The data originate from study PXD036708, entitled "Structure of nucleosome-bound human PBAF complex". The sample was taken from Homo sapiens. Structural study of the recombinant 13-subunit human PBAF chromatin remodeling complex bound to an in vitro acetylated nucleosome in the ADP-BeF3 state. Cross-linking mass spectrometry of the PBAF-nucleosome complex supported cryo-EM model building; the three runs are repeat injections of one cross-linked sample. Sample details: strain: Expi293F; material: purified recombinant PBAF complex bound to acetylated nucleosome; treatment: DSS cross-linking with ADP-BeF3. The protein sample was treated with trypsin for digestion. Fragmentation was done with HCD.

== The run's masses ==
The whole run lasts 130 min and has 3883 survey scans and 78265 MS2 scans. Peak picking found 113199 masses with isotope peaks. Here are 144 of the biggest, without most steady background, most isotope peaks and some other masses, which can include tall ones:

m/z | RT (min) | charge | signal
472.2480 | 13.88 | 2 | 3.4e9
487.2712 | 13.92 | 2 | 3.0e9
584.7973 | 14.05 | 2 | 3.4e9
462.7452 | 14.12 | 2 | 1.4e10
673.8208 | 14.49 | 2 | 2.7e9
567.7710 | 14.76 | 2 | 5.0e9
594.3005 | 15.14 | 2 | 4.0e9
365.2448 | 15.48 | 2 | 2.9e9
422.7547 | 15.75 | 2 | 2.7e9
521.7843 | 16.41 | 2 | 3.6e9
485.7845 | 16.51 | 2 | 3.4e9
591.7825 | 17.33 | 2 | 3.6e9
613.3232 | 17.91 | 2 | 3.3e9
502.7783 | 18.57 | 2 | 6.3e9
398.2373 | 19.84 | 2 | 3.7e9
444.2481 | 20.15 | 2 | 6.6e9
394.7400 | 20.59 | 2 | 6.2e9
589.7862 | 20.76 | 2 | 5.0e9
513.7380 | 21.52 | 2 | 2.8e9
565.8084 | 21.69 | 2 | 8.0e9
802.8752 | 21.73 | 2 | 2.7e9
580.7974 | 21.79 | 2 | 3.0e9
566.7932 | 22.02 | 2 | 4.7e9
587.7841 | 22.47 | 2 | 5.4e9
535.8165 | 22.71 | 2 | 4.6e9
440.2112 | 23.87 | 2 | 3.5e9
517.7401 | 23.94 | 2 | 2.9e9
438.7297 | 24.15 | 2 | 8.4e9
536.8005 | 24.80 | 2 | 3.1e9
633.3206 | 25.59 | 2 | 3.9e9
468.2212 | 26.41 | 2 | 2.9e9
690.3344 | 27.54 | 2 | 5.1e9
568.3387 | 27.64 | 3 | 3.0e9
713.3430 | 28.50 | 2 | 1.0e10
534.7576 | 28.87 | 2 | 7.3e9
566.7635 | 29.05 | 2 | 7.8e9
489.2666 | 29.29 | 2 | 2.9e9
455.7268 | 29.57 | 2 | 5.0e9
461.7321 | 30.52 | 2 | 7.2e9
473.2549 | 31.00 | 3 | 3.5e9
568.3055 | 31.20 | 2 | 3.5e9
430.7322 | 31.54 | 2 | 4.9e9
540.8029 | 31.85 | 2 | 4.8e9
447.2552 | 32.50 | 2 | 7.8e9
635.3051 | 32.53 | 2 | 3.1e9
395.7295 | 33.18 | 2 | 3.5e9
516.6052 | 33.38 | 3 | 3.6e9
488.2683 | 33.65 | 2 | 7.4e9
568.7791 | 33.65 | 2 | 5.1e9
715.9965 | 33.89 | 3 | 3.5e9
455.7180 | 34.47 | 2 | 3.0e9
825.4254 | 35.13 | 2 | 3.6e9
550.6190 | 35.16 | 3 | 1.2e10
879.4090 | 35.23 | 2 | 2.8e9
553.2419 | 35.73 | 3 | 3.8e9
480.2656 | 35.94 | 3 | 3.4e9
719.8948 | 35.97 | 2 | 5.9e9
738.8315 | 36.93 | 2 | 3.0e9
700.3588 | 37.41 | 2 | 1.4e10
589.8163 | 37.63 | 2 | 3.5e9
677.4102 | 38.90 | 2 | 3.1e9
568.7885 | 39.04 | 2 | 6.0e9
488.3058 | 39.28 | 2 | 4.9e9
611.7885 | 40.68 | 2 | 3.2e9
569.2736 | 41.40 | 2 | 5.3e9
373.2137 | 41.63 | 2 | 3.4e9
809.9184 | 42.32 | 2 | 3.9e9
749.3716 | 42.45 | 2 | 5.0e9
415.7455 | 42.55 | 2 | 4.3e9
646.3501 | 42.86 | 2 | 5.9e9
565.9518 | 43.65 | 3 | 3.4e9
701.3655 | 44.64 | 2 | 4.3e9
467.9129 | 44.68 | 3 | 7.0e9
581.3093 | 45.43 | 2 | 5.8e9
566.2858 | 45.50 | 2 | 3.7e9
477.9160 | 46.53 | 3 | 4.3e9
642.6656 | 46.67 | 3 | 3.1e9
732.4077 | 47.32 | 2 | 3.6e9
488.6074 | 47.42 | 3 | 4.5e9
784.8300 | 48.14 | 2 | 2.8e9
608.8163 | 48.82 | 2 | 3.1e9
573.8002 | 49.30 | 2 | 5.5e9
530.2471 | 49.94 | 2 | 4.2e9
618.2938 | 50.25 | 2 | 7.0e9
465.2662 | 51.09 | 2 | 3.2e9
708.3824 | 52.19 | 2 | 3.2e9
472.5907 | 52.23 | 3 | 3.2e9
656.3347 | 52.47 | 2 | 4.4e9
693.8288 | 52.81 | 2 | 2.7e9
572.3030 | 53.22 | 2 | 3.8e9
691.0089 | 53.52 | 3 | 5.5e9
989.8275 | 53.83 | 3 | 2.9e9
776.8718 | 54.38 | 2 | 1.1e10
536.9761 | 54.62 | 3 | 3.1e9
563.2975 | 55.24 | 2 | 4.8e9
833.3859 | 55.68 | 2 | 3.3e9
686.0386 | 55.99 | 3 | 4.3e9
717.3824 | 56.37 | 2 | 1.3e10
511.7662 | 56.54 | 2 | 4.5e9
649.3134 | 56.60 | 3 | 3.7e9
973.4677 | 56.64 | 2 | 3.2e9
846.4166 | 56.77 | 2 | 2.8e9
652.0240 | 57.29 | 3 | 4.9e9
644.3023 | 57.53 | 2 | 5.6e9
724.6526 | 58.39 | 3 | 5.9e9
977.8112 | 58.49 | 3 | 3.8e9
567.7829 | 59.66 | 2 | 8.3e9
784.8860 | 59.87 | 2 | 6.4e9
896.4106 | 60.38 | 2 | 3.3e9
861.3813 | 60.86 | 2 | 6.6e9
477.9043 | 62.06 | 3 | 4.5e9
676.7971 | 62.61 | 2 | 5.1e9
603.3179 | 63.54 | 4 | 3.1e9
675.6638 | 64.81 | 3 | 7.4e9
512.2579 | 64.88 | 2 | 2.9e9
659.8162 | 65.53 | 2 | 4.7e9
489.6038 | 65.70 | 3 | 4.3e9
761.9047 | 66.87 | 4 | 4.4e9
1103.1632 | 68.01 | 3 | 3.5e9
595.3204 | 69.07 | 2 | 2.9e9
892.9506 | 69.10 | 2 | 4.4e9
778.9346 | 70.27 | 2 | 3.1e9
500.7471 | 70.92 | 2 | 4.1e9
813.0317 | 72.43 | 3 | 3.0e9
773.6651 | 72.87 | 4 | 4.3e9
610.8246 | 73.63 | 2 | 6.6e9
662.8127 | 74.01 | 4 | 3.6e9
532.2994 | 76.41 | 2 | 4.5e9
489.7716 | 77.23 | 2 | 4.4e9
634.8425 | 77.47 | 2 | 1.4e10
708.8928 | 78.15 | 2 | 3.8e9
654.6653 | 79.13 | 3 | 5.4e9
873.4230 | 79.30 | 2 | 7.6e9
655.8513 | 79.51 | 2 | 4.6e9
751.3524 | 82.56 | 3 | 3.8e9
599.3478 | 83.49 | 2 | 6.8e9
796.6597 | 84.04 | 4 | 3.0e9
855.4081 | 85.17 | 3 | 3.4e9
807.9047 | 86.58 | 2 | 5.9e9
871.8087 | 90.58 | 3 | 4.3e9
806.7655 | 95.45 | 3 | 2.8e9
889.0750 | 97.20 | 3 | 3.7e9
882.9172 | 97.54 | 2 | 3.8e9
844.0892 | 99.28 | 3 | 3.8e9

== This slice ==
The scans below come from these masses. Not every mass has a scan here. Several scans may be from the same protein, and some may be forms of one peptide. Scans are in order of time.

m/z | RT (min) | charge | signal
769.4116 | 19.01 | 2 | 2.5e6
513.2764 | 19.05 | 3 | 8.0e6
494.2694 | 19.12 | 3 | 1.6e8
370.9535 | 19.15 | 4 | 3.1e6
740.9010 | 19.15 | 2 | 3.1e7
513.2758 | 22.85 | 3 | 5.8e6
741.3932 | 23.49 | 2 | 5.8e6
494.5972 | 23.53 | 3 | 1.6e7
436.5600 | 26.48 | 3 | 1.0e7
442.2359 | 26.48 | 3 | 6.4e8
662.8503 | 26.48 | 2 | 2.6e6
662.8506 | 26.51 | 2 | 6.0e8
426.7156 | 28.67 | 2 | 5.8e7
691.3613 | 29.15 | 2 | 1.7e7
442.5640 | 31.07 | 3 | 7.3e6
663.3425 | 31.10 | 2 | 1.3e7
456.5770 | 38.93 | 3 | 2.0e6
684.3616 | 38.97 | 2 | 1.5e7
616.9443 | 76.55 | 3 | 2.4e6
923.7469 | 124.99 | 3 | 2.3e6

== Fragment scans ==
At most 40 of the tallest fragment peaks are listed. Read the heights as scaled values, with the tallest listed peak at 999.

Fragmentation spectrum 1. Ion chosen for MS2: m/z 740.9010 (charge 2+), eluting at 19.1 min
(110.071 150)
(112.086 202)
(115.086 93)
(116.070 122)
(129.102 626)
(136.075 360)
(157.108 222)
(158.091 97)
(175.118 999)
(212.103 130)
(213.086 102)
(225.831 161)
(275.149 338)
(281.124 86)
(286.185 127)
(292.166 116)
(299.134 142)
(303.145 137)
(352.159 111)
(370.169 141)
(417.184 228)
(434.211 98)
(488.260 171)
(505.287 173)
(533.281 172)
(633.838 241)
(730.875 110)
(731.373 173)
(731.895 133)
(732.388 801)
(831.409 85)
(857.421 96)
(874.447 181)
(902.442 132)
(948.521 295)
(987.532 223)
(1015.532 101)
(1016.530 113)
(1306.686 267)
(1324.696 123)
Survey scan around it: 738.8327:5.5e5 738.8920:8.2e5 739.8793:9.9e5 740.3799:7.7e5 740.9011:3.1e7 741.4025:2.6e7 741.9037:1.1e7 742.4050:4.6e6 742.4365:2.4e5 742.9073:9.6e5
Peptide: RYNVPNSAIYKR
Probability: 99%
Peaks accounted for: 112.086 [immonium R-NH3]; 136.075 [immonium Y]; 157.108 [y(1)-H2O]; 158.091 [y(1)-NH3]; 175.118 [y(1)]; 212.103 [internal PN]; 281.124 [internal PNS-H2O]; 286.185 [y(2)-NH3]; 292.166 [internal YK]; 299.134 [internal PNS]; 303.145 [b(2)-NH3]; 370.169 [internal PNSA]; 417.184 [b(3)-NH3]; 434.211 [b(3)]; 505.287 [a(4)]; 533.281 [b(4)]; 731.895 [p-H2O(2+)]; 732.388 [p-NH3(2+)]; 831.409 [b(7)]; 874.447 [a(8)]; 902.442 [b(8)]; 948.521 [y(8)]; 987.532 [a(9)]; 1015.532 [b(9)]; 1016.530 [b(9)+i]; 1306.686 [b(11)]; 1324.696 [y(11)]

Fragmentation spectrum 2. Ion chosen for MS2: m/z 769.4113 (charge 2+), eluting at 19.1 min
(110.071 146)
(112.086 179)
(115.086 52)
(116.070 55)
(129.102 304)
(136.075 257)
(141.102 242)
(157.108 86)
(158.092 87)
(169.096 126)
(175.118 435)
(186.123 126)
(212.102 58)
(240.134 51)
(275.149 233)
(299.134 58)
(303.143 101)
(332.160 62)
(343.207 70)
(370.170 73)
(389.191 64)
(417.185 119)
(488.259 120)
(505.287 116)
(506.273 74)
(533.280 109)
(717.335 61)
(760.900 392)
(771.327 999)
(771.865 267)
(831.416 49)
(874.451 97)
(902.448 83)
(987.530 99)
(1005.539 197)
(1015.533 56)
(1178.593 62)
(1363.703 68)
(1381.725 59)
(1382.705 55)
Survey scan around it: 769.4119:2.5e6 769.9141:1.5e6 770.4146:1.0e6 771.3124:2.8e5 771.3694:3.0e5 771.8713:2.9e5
Compared with scan 1, the neutral mass is about 57.02 Da heavier. Shared peaks include that scan's b(4), b(7), b(8), b(9) and y(1). Moved by the same mass: that scan's b(11) to 1363.703, y(8) to 1005.539, y(11) to 1381.725.
Peptide: RYNVPNSAIYK[Carbamidomethyl]R
Probability: 90%
Peaks accounted for: 112.086 [immonium R-NH3]; 136.075 [immonium Y]; 157.108 [y(1)-H2O]; 158.092 [y(1)-NH3]; 175.118 [y(1)]; 299.134 [internal PNS]; 303.143 [b(2)-NH3]; 343.207 [y(2)-NH3]; 370.170 [internal PNSA]; 417.185 [b(3)-NH3]; 505.287 [y(3)-H2O]; 506.273 [y(3)-NH3]; 533.280 [b(4)]; 760.900 [p-NH3(2+)]; 831.416 [b(7)]; 874.451 [a(8)]; 902.448 [b(8)]; 987.530 [y(8)-H2O]; 1005.539 [y(8)]; 1015.533 [b(9)]; 1178.593 [b(10)]; 1363.703 [b(11)]; 1381.725 [y(11)]

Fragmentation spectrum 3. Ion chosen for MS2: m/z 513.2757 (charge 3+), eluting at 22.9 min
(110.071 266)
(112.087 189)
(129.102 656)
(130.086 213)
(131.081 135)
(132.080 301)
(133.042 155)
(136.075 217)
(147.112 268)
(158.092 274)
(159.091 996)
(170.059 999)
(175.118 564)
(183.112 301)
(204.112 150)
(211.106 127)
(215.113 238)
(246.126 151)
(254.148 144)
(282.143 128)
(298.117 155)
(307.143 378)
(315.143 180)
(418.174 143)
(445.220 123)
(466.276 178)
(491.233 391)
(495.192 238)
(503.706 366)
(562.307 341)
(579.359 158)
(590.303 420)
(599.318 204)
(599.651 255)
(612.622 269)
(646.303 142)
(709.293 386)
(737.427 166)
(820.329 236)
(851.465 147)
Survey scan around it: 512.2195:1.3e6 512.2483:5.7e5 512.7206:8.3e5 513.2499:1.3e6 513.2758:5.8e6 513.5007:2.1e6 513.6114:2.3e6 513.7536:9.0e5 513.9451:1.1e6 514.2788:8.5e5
Against scan 1, the neutral mass is about 57.02 Da heavier. Recurring here: that scan's y(1). Shifted by that mass: that scan's b(3) to 491.233, b(4) to 590.303.
Peptide: [Carbamidomethyl]-RYNVPNSAIYKR
Probability: 70%
Peaks accounted for: 112.087 [immonium R-NH3]; 136.075 [immonium Y]; 158.092 [y(1)-NH3]; 175.118 [y(1)]; 466.276 [y(3)]; 491.233 [b(3)]; 562.307 [a(4)]; 579.359 [y(4)]; 590.303 [b(4)]; 737.427 [y(6)]; 851.465 [y(7)]

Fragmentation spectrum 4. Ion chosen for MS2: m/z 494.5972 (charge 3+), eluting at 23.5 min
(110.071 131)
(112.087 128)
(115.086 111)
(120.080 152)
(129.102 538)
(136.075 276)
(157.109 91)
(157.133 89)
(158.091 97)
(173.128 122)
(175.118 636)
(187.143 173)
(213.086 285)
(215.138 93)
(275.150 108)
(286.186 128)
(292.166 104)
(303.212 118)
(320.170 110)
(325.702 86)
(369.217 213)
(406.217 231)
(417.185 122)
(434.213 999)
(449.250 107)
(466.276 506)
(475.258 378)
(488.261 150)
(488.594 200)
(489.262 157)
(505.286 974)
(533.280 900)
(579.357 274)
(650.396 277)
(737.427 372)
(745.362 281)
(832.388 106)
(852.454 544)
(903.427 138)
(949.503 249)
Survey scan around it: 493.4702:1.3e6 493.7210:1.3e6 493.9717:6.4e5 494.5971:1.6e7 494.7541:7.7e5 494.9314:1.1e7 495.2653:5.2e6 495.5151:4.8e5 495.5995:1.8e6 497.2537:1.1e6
Against scan 1, this peptide measures about 0.98 Da heavier. Recurring here: that scan's b(3), b(4) and y(1). Shifted by that mass: that scan's b(7) to 832.388, b(8) to 903.427, y(8) to 949.503.
Peptide: RYNVPN[Deamidated]SAIYKR
Probability: 99%
Peaks accounted for: 112.087 [immonium R-NH3]; 136.075 [immonium Y]; 157.109 [y(1)-H2O]; 158.091 [y(1)-NH3]; 175.118 [y(1)]; 213.086 [internal PN[Deamidated]]; 286.186 [y(2)-NH3]; 292.166 [internal YK]; 303.212 [y(2)]; 320.170 [b(2)]; 325.702 [y(5)(2+)]; 369.217 [y(6)(2+)]; 406.217 [a(3)]; 417.185 [b(3)-NH3]; 434.213 [b(3)]; 449.250 [y(3)-NH3]; 466.276 [y(3)]; 475.258 [y(8)(2+)]; 488.594 [p-H2O(3+)]; 505.286 [a(4)]; 533.280 [b(4)]; 579.357 [y(4)]; 650.396 [y(5)]; 737.427 [y(6)]; 745.362 [b(6)]; 832.388 [b(7)]; 852.454 [y(7)]; 903.427 [b(8)]; 949.503 [y(8)]

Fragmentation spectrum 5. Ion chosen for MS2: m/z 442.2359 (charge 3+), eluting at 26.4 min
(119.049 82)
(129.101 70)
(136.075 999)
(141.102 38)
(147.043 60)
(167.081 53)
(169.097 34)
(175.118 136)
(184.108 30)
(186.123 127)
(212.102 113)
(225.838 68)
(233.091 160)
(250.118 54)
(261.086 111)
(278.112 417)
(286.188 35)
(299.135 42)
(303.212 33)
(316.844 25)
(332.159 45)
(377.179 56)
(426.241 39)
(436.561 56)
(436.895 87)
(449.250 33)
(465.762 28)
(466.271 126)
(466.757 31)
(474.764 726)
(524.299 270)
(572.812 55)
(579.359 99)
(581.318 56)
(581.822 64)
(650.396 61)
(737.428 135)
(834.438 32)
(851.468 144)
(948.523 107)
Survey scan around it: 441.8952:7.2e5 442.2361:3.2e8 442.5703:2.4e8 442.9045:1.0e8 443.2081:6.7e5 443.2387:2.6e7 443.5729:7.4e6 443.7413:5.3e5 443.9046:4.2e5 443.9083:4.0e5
Relative to scan 1, the neutral mass is about 156.10 Da lighter. The peaks in common include scan 1's y(1) and y(8). Shifted by that mass: scan 1's b(3) to 278.112 (b(2) here), b(4) to 377.179 (b(3) here).
Peptide: YNVPNSAIYKR
Probability: 99%
Peaks accounted for: 136.075 [immonium Y]; 175.118 [y(1)]; 184.108 [internal PN-CO]; 212.102 [internal PN]; 250.118 [a(2)]; 261.086 [b(2)-NH3]; 278.112 [b(2)]; 286.188 [y(2)-NH3]; 299.135 [internal PNS]; 303.212 [y(2)]; 316.844 [y(8)(3+)]; 377.179 [b(3)]; 426.241 [y(7)(2+)]; 436.561 [p-NH3(3+)]; 436.895 [p-NH3(3+)+i]; 449.250 [y(3)-NH3]; 465.762 [y(8)-H2O(2+)]; 466.271 [y(3)]; 474.764 [y(8)(2+)]; 524.299 [y(9)(2+)]; 572.812 [y(10)-NH3(2+)]; 579.359 [y(4)]; 581.318 [y(10)(2+)]; 581.822 [y(10)(2+)+i]; 650.396 [y(5)]; 737.428 [y(6)]; 834.438 [y(7)-NH3]; 851.468 [y(7)]; 948.523 [y(8)]

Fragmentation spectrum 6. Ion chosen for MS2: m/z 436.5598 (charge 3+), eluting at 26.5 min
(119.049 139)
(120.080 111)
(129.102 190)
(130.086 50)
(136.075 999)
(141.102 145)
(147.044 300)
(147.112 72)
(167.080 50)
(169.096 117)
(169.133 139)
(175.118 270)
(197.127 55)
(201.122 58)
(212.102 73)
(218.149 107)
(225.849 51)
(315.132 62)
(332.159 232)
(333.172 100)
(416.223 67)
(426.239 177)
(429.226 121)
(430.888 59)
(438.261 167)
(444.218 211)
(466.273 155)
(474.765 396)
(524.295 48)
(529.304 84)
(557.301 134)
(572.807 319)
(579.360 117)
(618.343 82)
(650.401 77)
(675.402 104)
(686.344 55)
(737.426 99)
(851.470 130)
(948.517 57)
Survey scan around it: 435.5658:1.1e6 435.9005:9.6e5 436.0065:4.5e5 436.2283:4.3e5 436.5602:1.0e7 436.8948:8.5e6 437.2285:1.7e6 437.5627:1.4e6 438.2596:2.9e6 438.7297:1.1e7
Against scan 5, this peptide measures about 17.03 Da lighter. Shared peaks include that scan's y(4), y(5), y(6), y(7), y(7)(2+), y(8), y(8)(2+) and y(9)(2+). Moved by the same mass, divided by the ion's charge: scan 5's y(10)(2+) to 572.807.
Peptide: YN[Ammonia-loss]VPNSAIYKR
Probability: 75%
Peaks accounted for: 136.075 [immonium Y]; 169.133 [internal VP-CO]; 175.118 [y(1)]; 197.127 [internal VP]; 212.102 [internal PN]; 332.159 [a(3)]; 426.239 [y(7)(2+)]; 430.888 [p-NH3(3+)]; 466.273 [y(3)]; 474.765 [y(8)(2+)]; 524.295 [y(9)(2+)]; 572.807 [y(10)(2+)]; 579.360 [y(4)]; 650.401 [y(5)]; 737.426 [y(6)]; 851.470 [y(7)]; 948.517 [y(8)]

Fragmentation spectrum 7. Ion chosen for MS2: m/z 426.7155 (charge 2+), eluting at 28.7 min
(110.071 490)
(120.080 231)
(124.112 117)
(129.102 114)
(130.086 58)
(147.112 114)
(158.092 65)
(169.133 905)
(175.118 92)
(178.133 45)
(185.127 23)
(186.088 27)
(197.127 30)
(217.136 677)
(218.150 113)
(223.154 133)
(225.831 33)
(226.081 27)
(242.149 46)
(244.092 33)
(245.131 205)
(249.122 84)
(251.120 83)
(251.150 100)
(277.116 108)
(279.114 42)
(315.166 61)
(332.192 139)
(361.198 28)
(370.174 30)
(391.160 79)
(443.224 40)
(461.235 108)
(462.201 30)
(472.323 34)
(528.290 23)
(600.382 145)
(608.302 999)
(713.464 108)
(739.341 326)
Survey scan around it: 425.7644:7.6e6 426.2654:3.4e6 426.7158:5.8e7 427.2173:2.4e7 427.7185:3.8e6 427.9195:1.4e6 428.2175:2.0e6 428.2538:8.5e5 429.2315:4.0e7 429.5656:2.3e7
Peptide: LMFENAK
Probability: 99%
Peaks accounted for: 120.080 [immonium F]; 129.102 [y(1)-H2O]; 130.086 [y(1)-NH3]; 147.112 [y(1)]; 158.092 [internal NA-CO]; 186.088 [internal NA]; 217.136 [a(2)]; 218.150 [y(2)]; 226.081 [internal EN-H2O]; 244.092 [internal EN]; 245.131 [b(2)]; 249.122 [internal FE-CO]; 251.120 [internal MF-CO]; 277.116 [internal FE]; 279.114 [internal MF]; 315.166 [y(3)-NH3]; 332.192 [y(3)]; 370.174 [y(6)(2+)]; 391.160 [internal FEN]; 443.224 [y(4)-H2O]; 461.235 [y(4)]; 608.302 [y(5)]; 739.341 [y(6)]

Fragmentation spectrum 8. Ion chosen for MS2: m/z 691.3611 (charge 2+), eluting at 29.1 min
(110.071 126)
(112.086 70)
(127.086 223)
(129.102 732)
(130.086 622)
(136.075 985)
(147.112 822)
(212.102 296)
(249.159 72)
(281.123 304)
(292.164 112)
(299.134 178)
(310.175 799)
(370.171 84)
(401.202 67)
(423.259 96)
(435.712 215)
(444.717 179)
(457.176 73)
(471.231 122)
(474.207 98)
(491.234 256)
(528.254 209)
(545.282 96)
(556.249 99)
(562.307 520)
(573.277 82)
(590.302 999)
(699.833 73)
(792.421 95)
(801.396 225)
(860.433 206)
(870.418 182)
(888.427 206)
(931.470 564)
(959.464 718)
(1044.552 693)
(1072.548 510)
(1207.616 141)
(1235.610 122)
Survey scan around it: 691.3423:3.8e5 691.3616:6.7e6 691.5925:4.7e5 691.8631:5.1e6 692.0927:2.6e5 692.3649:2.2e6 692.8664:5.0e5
Peptide: [Carbamidomethyl]-RYNVPNSAIYK
Probability: 50%
Peaks accounted for: 112.086 [immonium R-NH3]; 129.102 [y(1)-H2O]; 130.086 [y(1)-NH3]; 136.075 [immonium Y]; 147.112 [y(1)]; 212.102 [internal PN]; 281.123 [internal PNS-H2O]; 292.164 [y(2)-H2O]; 299.134 [internal PNS]; 310.175 [y(2)]; 370.171 [internal PNSA]; 401.202 [b(6)(2+)]; 423.259 [y(3)]; 435.712 [b(7)-H2O(2+)]; 444.717 [b(7)(2+)]; 471.231 [b(8)-H2O(2+)]; 474.207 [b(3)-NH3]; 491.234 [b(3)]; 562.307 [a(4)]; 573.277 [b(4)-NH3]; 590.302 [b(4)]; 792.421 [y(7)]; 801.396 [b(6)]; 860.433 [a(7)]; 870.418 [b(7)-H2O]; 888.427 [b(7)]; 931.470 [a(8)]; 959.464 [b(8)]; 1044.552 [a(9)]; 1072.548 [b(9)]; 1207.616 [a(10)]; 1235.610 [b(10)]

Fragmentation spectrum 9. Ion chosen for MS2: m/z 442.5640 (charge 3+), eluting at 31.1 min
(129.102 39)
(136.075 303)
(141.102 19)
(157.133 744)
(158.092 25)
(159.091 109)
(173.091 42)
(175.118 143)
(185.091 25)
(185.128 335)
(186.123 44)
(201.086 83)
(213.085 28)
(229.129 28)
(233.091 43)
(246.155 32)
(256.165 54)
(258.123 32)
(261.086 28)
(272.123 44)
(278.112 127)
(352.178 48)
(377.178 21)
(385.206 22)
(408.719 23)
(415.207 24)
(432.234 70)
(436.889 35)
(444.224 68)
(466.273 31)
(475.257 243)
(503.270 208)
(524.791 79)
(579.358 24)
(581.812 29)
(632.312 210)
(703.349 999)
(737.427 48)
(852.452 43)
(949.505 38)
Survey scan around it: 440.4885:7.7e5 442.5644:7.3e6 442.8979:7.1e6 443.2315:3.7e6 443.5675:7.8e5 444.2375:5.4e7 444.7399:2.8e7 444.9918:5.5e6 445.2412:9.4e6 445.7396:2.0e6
Against scan 5, this peptide measures about 0.98 Da heavier. Recurring here: scan 5's b(2), b(3), y(1), y(3), y(4) and y(6). Moved by the same mass, divided by the ion's charge: that scan's y(7) to 852.452, y(8) to 949.505, y(8)(2+) to 475.257, y(9)(2+) to 524.791, y(10)(2+) to 581.812.
Peptide: YNVPN[Deamidated]SAIYKR
Probability: 99%
Peaks accounted for: 136.075 [immonium Y]; 158.092 [y(1)-NH3]; 175.118 [y(1)]; 261.086 [b(2)-NH3]; 278.112 [b(2)]; 377.178 [b(3)]; 436.889 [p-NH3(3+)]; 466.273 [y(3)]; 475.257 [y(8)(2+)]; 524.791 [y(9)(2+)]; 579.358 [y(4)]; 581.812 [y(10)(2+)]; 737.427 [y(6)]; 852.452 [y(7)]; 949.505 [y(8)]

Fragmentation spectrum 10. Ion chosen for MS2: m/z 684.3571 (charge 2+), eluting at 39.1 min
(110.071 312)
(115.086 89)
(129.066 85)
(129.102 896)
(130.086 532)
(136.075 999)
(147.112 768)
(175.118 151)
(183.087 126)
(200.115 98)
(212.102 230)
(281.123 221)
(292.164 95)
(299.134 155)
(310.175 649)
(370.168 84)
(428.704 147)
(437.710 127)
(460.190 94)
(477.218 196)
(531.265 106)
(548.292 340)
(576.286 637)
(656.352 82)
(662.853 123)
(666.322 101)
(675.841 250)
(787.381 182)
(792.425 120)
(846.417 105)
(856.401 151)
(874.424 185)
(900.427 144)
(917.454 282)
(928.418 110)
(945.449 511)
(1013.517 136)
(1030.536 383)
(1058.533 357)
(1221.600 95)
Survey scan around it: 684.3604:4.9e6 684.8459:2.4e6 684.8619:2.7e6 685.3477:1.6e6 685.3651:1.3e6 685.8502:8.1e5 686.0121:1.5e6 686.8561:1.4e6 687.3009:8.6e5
Peptide: [Carbamyl]-RYNVPNSAIYK
Probability: 85%
Peaks accounted for: 129.102 [y(1)-H2O]; 130.086 [y(1)-NH3]; 136.075 [immonium Y]; 147.112 [y(1)]; 200.115 [b(1)]; 212.102 [internal PN]; 281.123 [internal PNS-H2O]; 292.164 [y(2)-H2O]; 299.134 [internal PNS]; 310.175 [y(2)]; 370.168 [internal PNSA]; 428.704 [b(7)-H2O(2+)]; 437.710 [b(7)(2+)]; 460.190 [b(3)-NH3]; 477.218 [b(3)]; 548.292 [a(4)]; 576.286 [b(4)]; 675.841 [p-NH3(2+)]; 787.381 [b(6)]; 792.425 [y(7)]; 856.401 [b(7)-H2O]; 917.454 [a(8)]; 928.418 [b(8)-NH3]; 945.449 [b(8)]; 1030.536 [a(9)]; 1058.533 [b(9)]; 1221.600 [b(10)]

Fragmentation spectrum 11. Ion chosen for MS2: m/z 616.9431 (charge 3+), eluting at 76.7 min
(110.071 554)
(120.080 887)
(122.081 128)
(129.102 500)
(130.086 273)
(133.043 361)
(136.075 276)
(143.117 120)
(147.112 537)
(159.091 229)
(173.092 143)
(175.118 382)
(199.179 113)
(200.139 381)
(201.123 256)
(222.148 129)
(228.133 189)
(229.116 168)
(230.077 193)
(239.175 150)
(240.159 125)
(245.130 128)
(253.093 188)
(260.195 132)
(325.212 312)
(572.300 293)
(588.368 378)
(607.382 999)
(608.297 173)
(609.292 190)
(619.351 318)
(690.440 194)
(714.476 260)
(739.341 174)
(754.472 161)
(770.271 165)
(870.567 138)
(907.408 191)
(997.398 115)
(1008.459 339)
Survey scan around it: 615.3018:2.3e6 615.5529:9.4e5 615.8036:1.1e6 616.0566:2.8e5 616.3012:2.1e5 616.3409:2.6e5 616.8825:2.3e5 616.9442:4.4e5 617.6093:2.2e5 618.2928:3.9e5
Relative to scan 7, this peptide measures about 996.39 Da heavier. Recurring here: that scan's y(1), y(5) and y(6).
Peptide: DHLEC[Carbamidomethyl]DLNLMFENAK
Probability: 90%
Peaks accounted for: 110.071 [immonium H]; 120.080 [immonium F]; 129.102 [y(1)-H2O]; 130.086 [y(1)-NH3]; 133.043 [immonium C(cam)]; 147.112 [y(1)]; 200.139 [y(2)-H2O]; 201.123 [y(2)-NH3]; 253.093 [b(2)]; 608.297 [y(5)]; 739.341 [y(6)]; 770.271 [b(6)]; 997.398 [b(8)]

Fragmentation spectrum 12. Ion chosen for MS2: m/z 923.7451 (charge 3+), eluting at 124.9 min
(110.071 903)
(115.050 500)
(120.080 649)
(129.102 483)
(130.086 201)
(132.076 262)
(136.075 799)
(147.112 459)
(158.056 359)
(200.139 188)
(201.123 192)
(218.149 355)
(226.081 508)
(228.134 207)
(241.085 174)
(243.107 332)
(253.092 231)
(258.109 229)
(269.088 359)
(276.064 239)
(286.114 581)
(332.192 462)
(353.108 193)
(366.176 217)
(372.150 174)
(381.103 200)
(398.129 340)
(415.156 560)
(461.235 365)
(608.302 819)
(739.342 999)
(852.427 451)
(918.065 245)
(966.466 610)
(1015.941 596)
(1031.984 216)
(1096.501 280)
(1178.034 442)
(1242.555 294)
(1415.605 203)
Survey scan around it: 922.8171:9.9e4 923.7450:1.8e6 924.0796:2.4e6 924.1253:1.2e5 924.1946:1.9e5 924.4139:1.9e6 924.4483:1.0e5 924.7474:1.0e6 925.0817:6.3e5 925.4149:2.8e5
Compared with scan 11, this peptide measures about 920.41 Da heavier. Shared peaks include scan 11's y(1), y(5) and y(6).
Peptide: [Carbamyl]-NQEYETLDHLEC[Carbamidomethyl]DLNLMFENAK
Probability: 75%
Peaks accounted for: 110.071 [immonium H]; 120.080 [immonium F]; 129.102 [y(1)-H2O]; 130.086 [y(1)-NH3]; 136.075 [immonium Y]; 147.112 [y(1)]; 158.056 [b(1)]; 200.139 [y(2)-H2O]; 201.123 [y(2)-NH3]; 218.149 [y(2)]; 228.134 [internal LN]; 253.092 [internal DH]; 258.109 [internal QE]; 269.088 [b(2)-NH3]; 276.064 [internal C[Carbamidomethyl]D]; 286.114 [b(2)]; 332.192 [y(3)]; 366.176 [internal LDH]; 398.129 [b(3)-NH3]; 415.156 [b(3)]; 461.235 [y(4)]; 608.302 [y(5)]; 739.342 [y(6)]; 852.427 [y(7)]; 918.065 [p-NH3(3+)]; 966.466 [y(8)]; 1015.941 [b(16)(2+)]; 1031.984 [y(17)(2+)]; 1096.501 [y(18)(2+)]; 1178.034 [y(19)(2+)]; 1242.555 [y(20)(2+)]; 1415.605 [b(11)]

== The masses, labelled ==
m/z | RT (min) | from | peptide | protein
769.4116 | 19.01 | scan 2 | RYNVPNSAIYK[Carbamidomethyl]R | PBRM1
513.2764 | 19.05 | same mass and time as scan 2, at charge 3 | RYNVPNSAIYK[Carbamidomethyl]R | PBRM1
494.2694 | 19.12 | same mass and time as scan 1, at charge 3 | RYNVPNSAIYKR | PBRM1
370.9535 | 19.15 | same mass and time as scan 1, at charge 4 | RYNVPNSAIYKR | PBRM1
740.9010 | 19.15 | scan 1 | RYNVPNSAIYKR | PBRM1
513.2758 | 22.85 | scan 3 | [Carbamidomethyl]-RYNVPNSAIYKR (uncertain) | PBRM1, if the peptide is right
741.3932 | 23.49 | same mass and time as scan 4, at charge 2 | RYNVPN[Deamidated]SAIYKR | PBRM1
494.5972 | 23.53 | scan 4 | RYNVPN[Deamidated]SAIYKR | PBRM1
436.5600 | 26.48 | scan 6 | YN[Ammonia-loss]VPNSAIYKR (uncertain) | PBRM1, if the peptide is right
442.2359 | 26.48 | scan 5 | YNVPNSAIYKR | PBRM1
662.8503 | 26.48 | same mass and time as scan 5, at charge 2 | YNVPNSAIYKR | PBRM1
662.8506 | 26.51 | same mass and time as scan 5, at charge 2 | YNVPNSAIYKR | PBRM1
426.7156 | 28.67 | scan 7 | LMFENAK | PBRM1
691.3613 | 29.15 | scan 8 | [Carbamidomethyl]-RYNVPNSAIYK (only a guess) | PBRM1, if the peptide is right
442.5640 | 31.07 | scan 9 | YNVPN[Deamidated]SAIYKR | PBRM1
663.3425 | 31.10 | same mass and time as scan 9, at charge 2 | YNVPN[Deamidated]SAIYKR | PBRM1
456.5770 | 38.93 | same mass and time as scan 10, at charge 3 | [Carbamyl]-RYNVPNSAIYK | PBRM1
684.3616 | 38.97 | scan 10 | [Carbamyl]-RYNVPNSAIYK | PBRM1
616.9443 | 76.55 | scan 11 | DHLEC[Carbamidomethyl]DLNLMFENAK | PBRM1
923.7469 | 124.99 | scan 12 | [Carbamyl]-NQEYETLDHLEC[Carbamidomethyl]DLNLMFENAK (uncertain) | PBRM1, if the peptide is right

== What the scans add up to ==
- Scans 1, 2, 4, 5, 7, 9, 10 and 11: 5 peptides of Protein polybromo-1 (PBRM1, Q86U86). These scans cover residues 446-472 of its 1689 residues. Scans 3, 6, 8 and 12 may belong here too.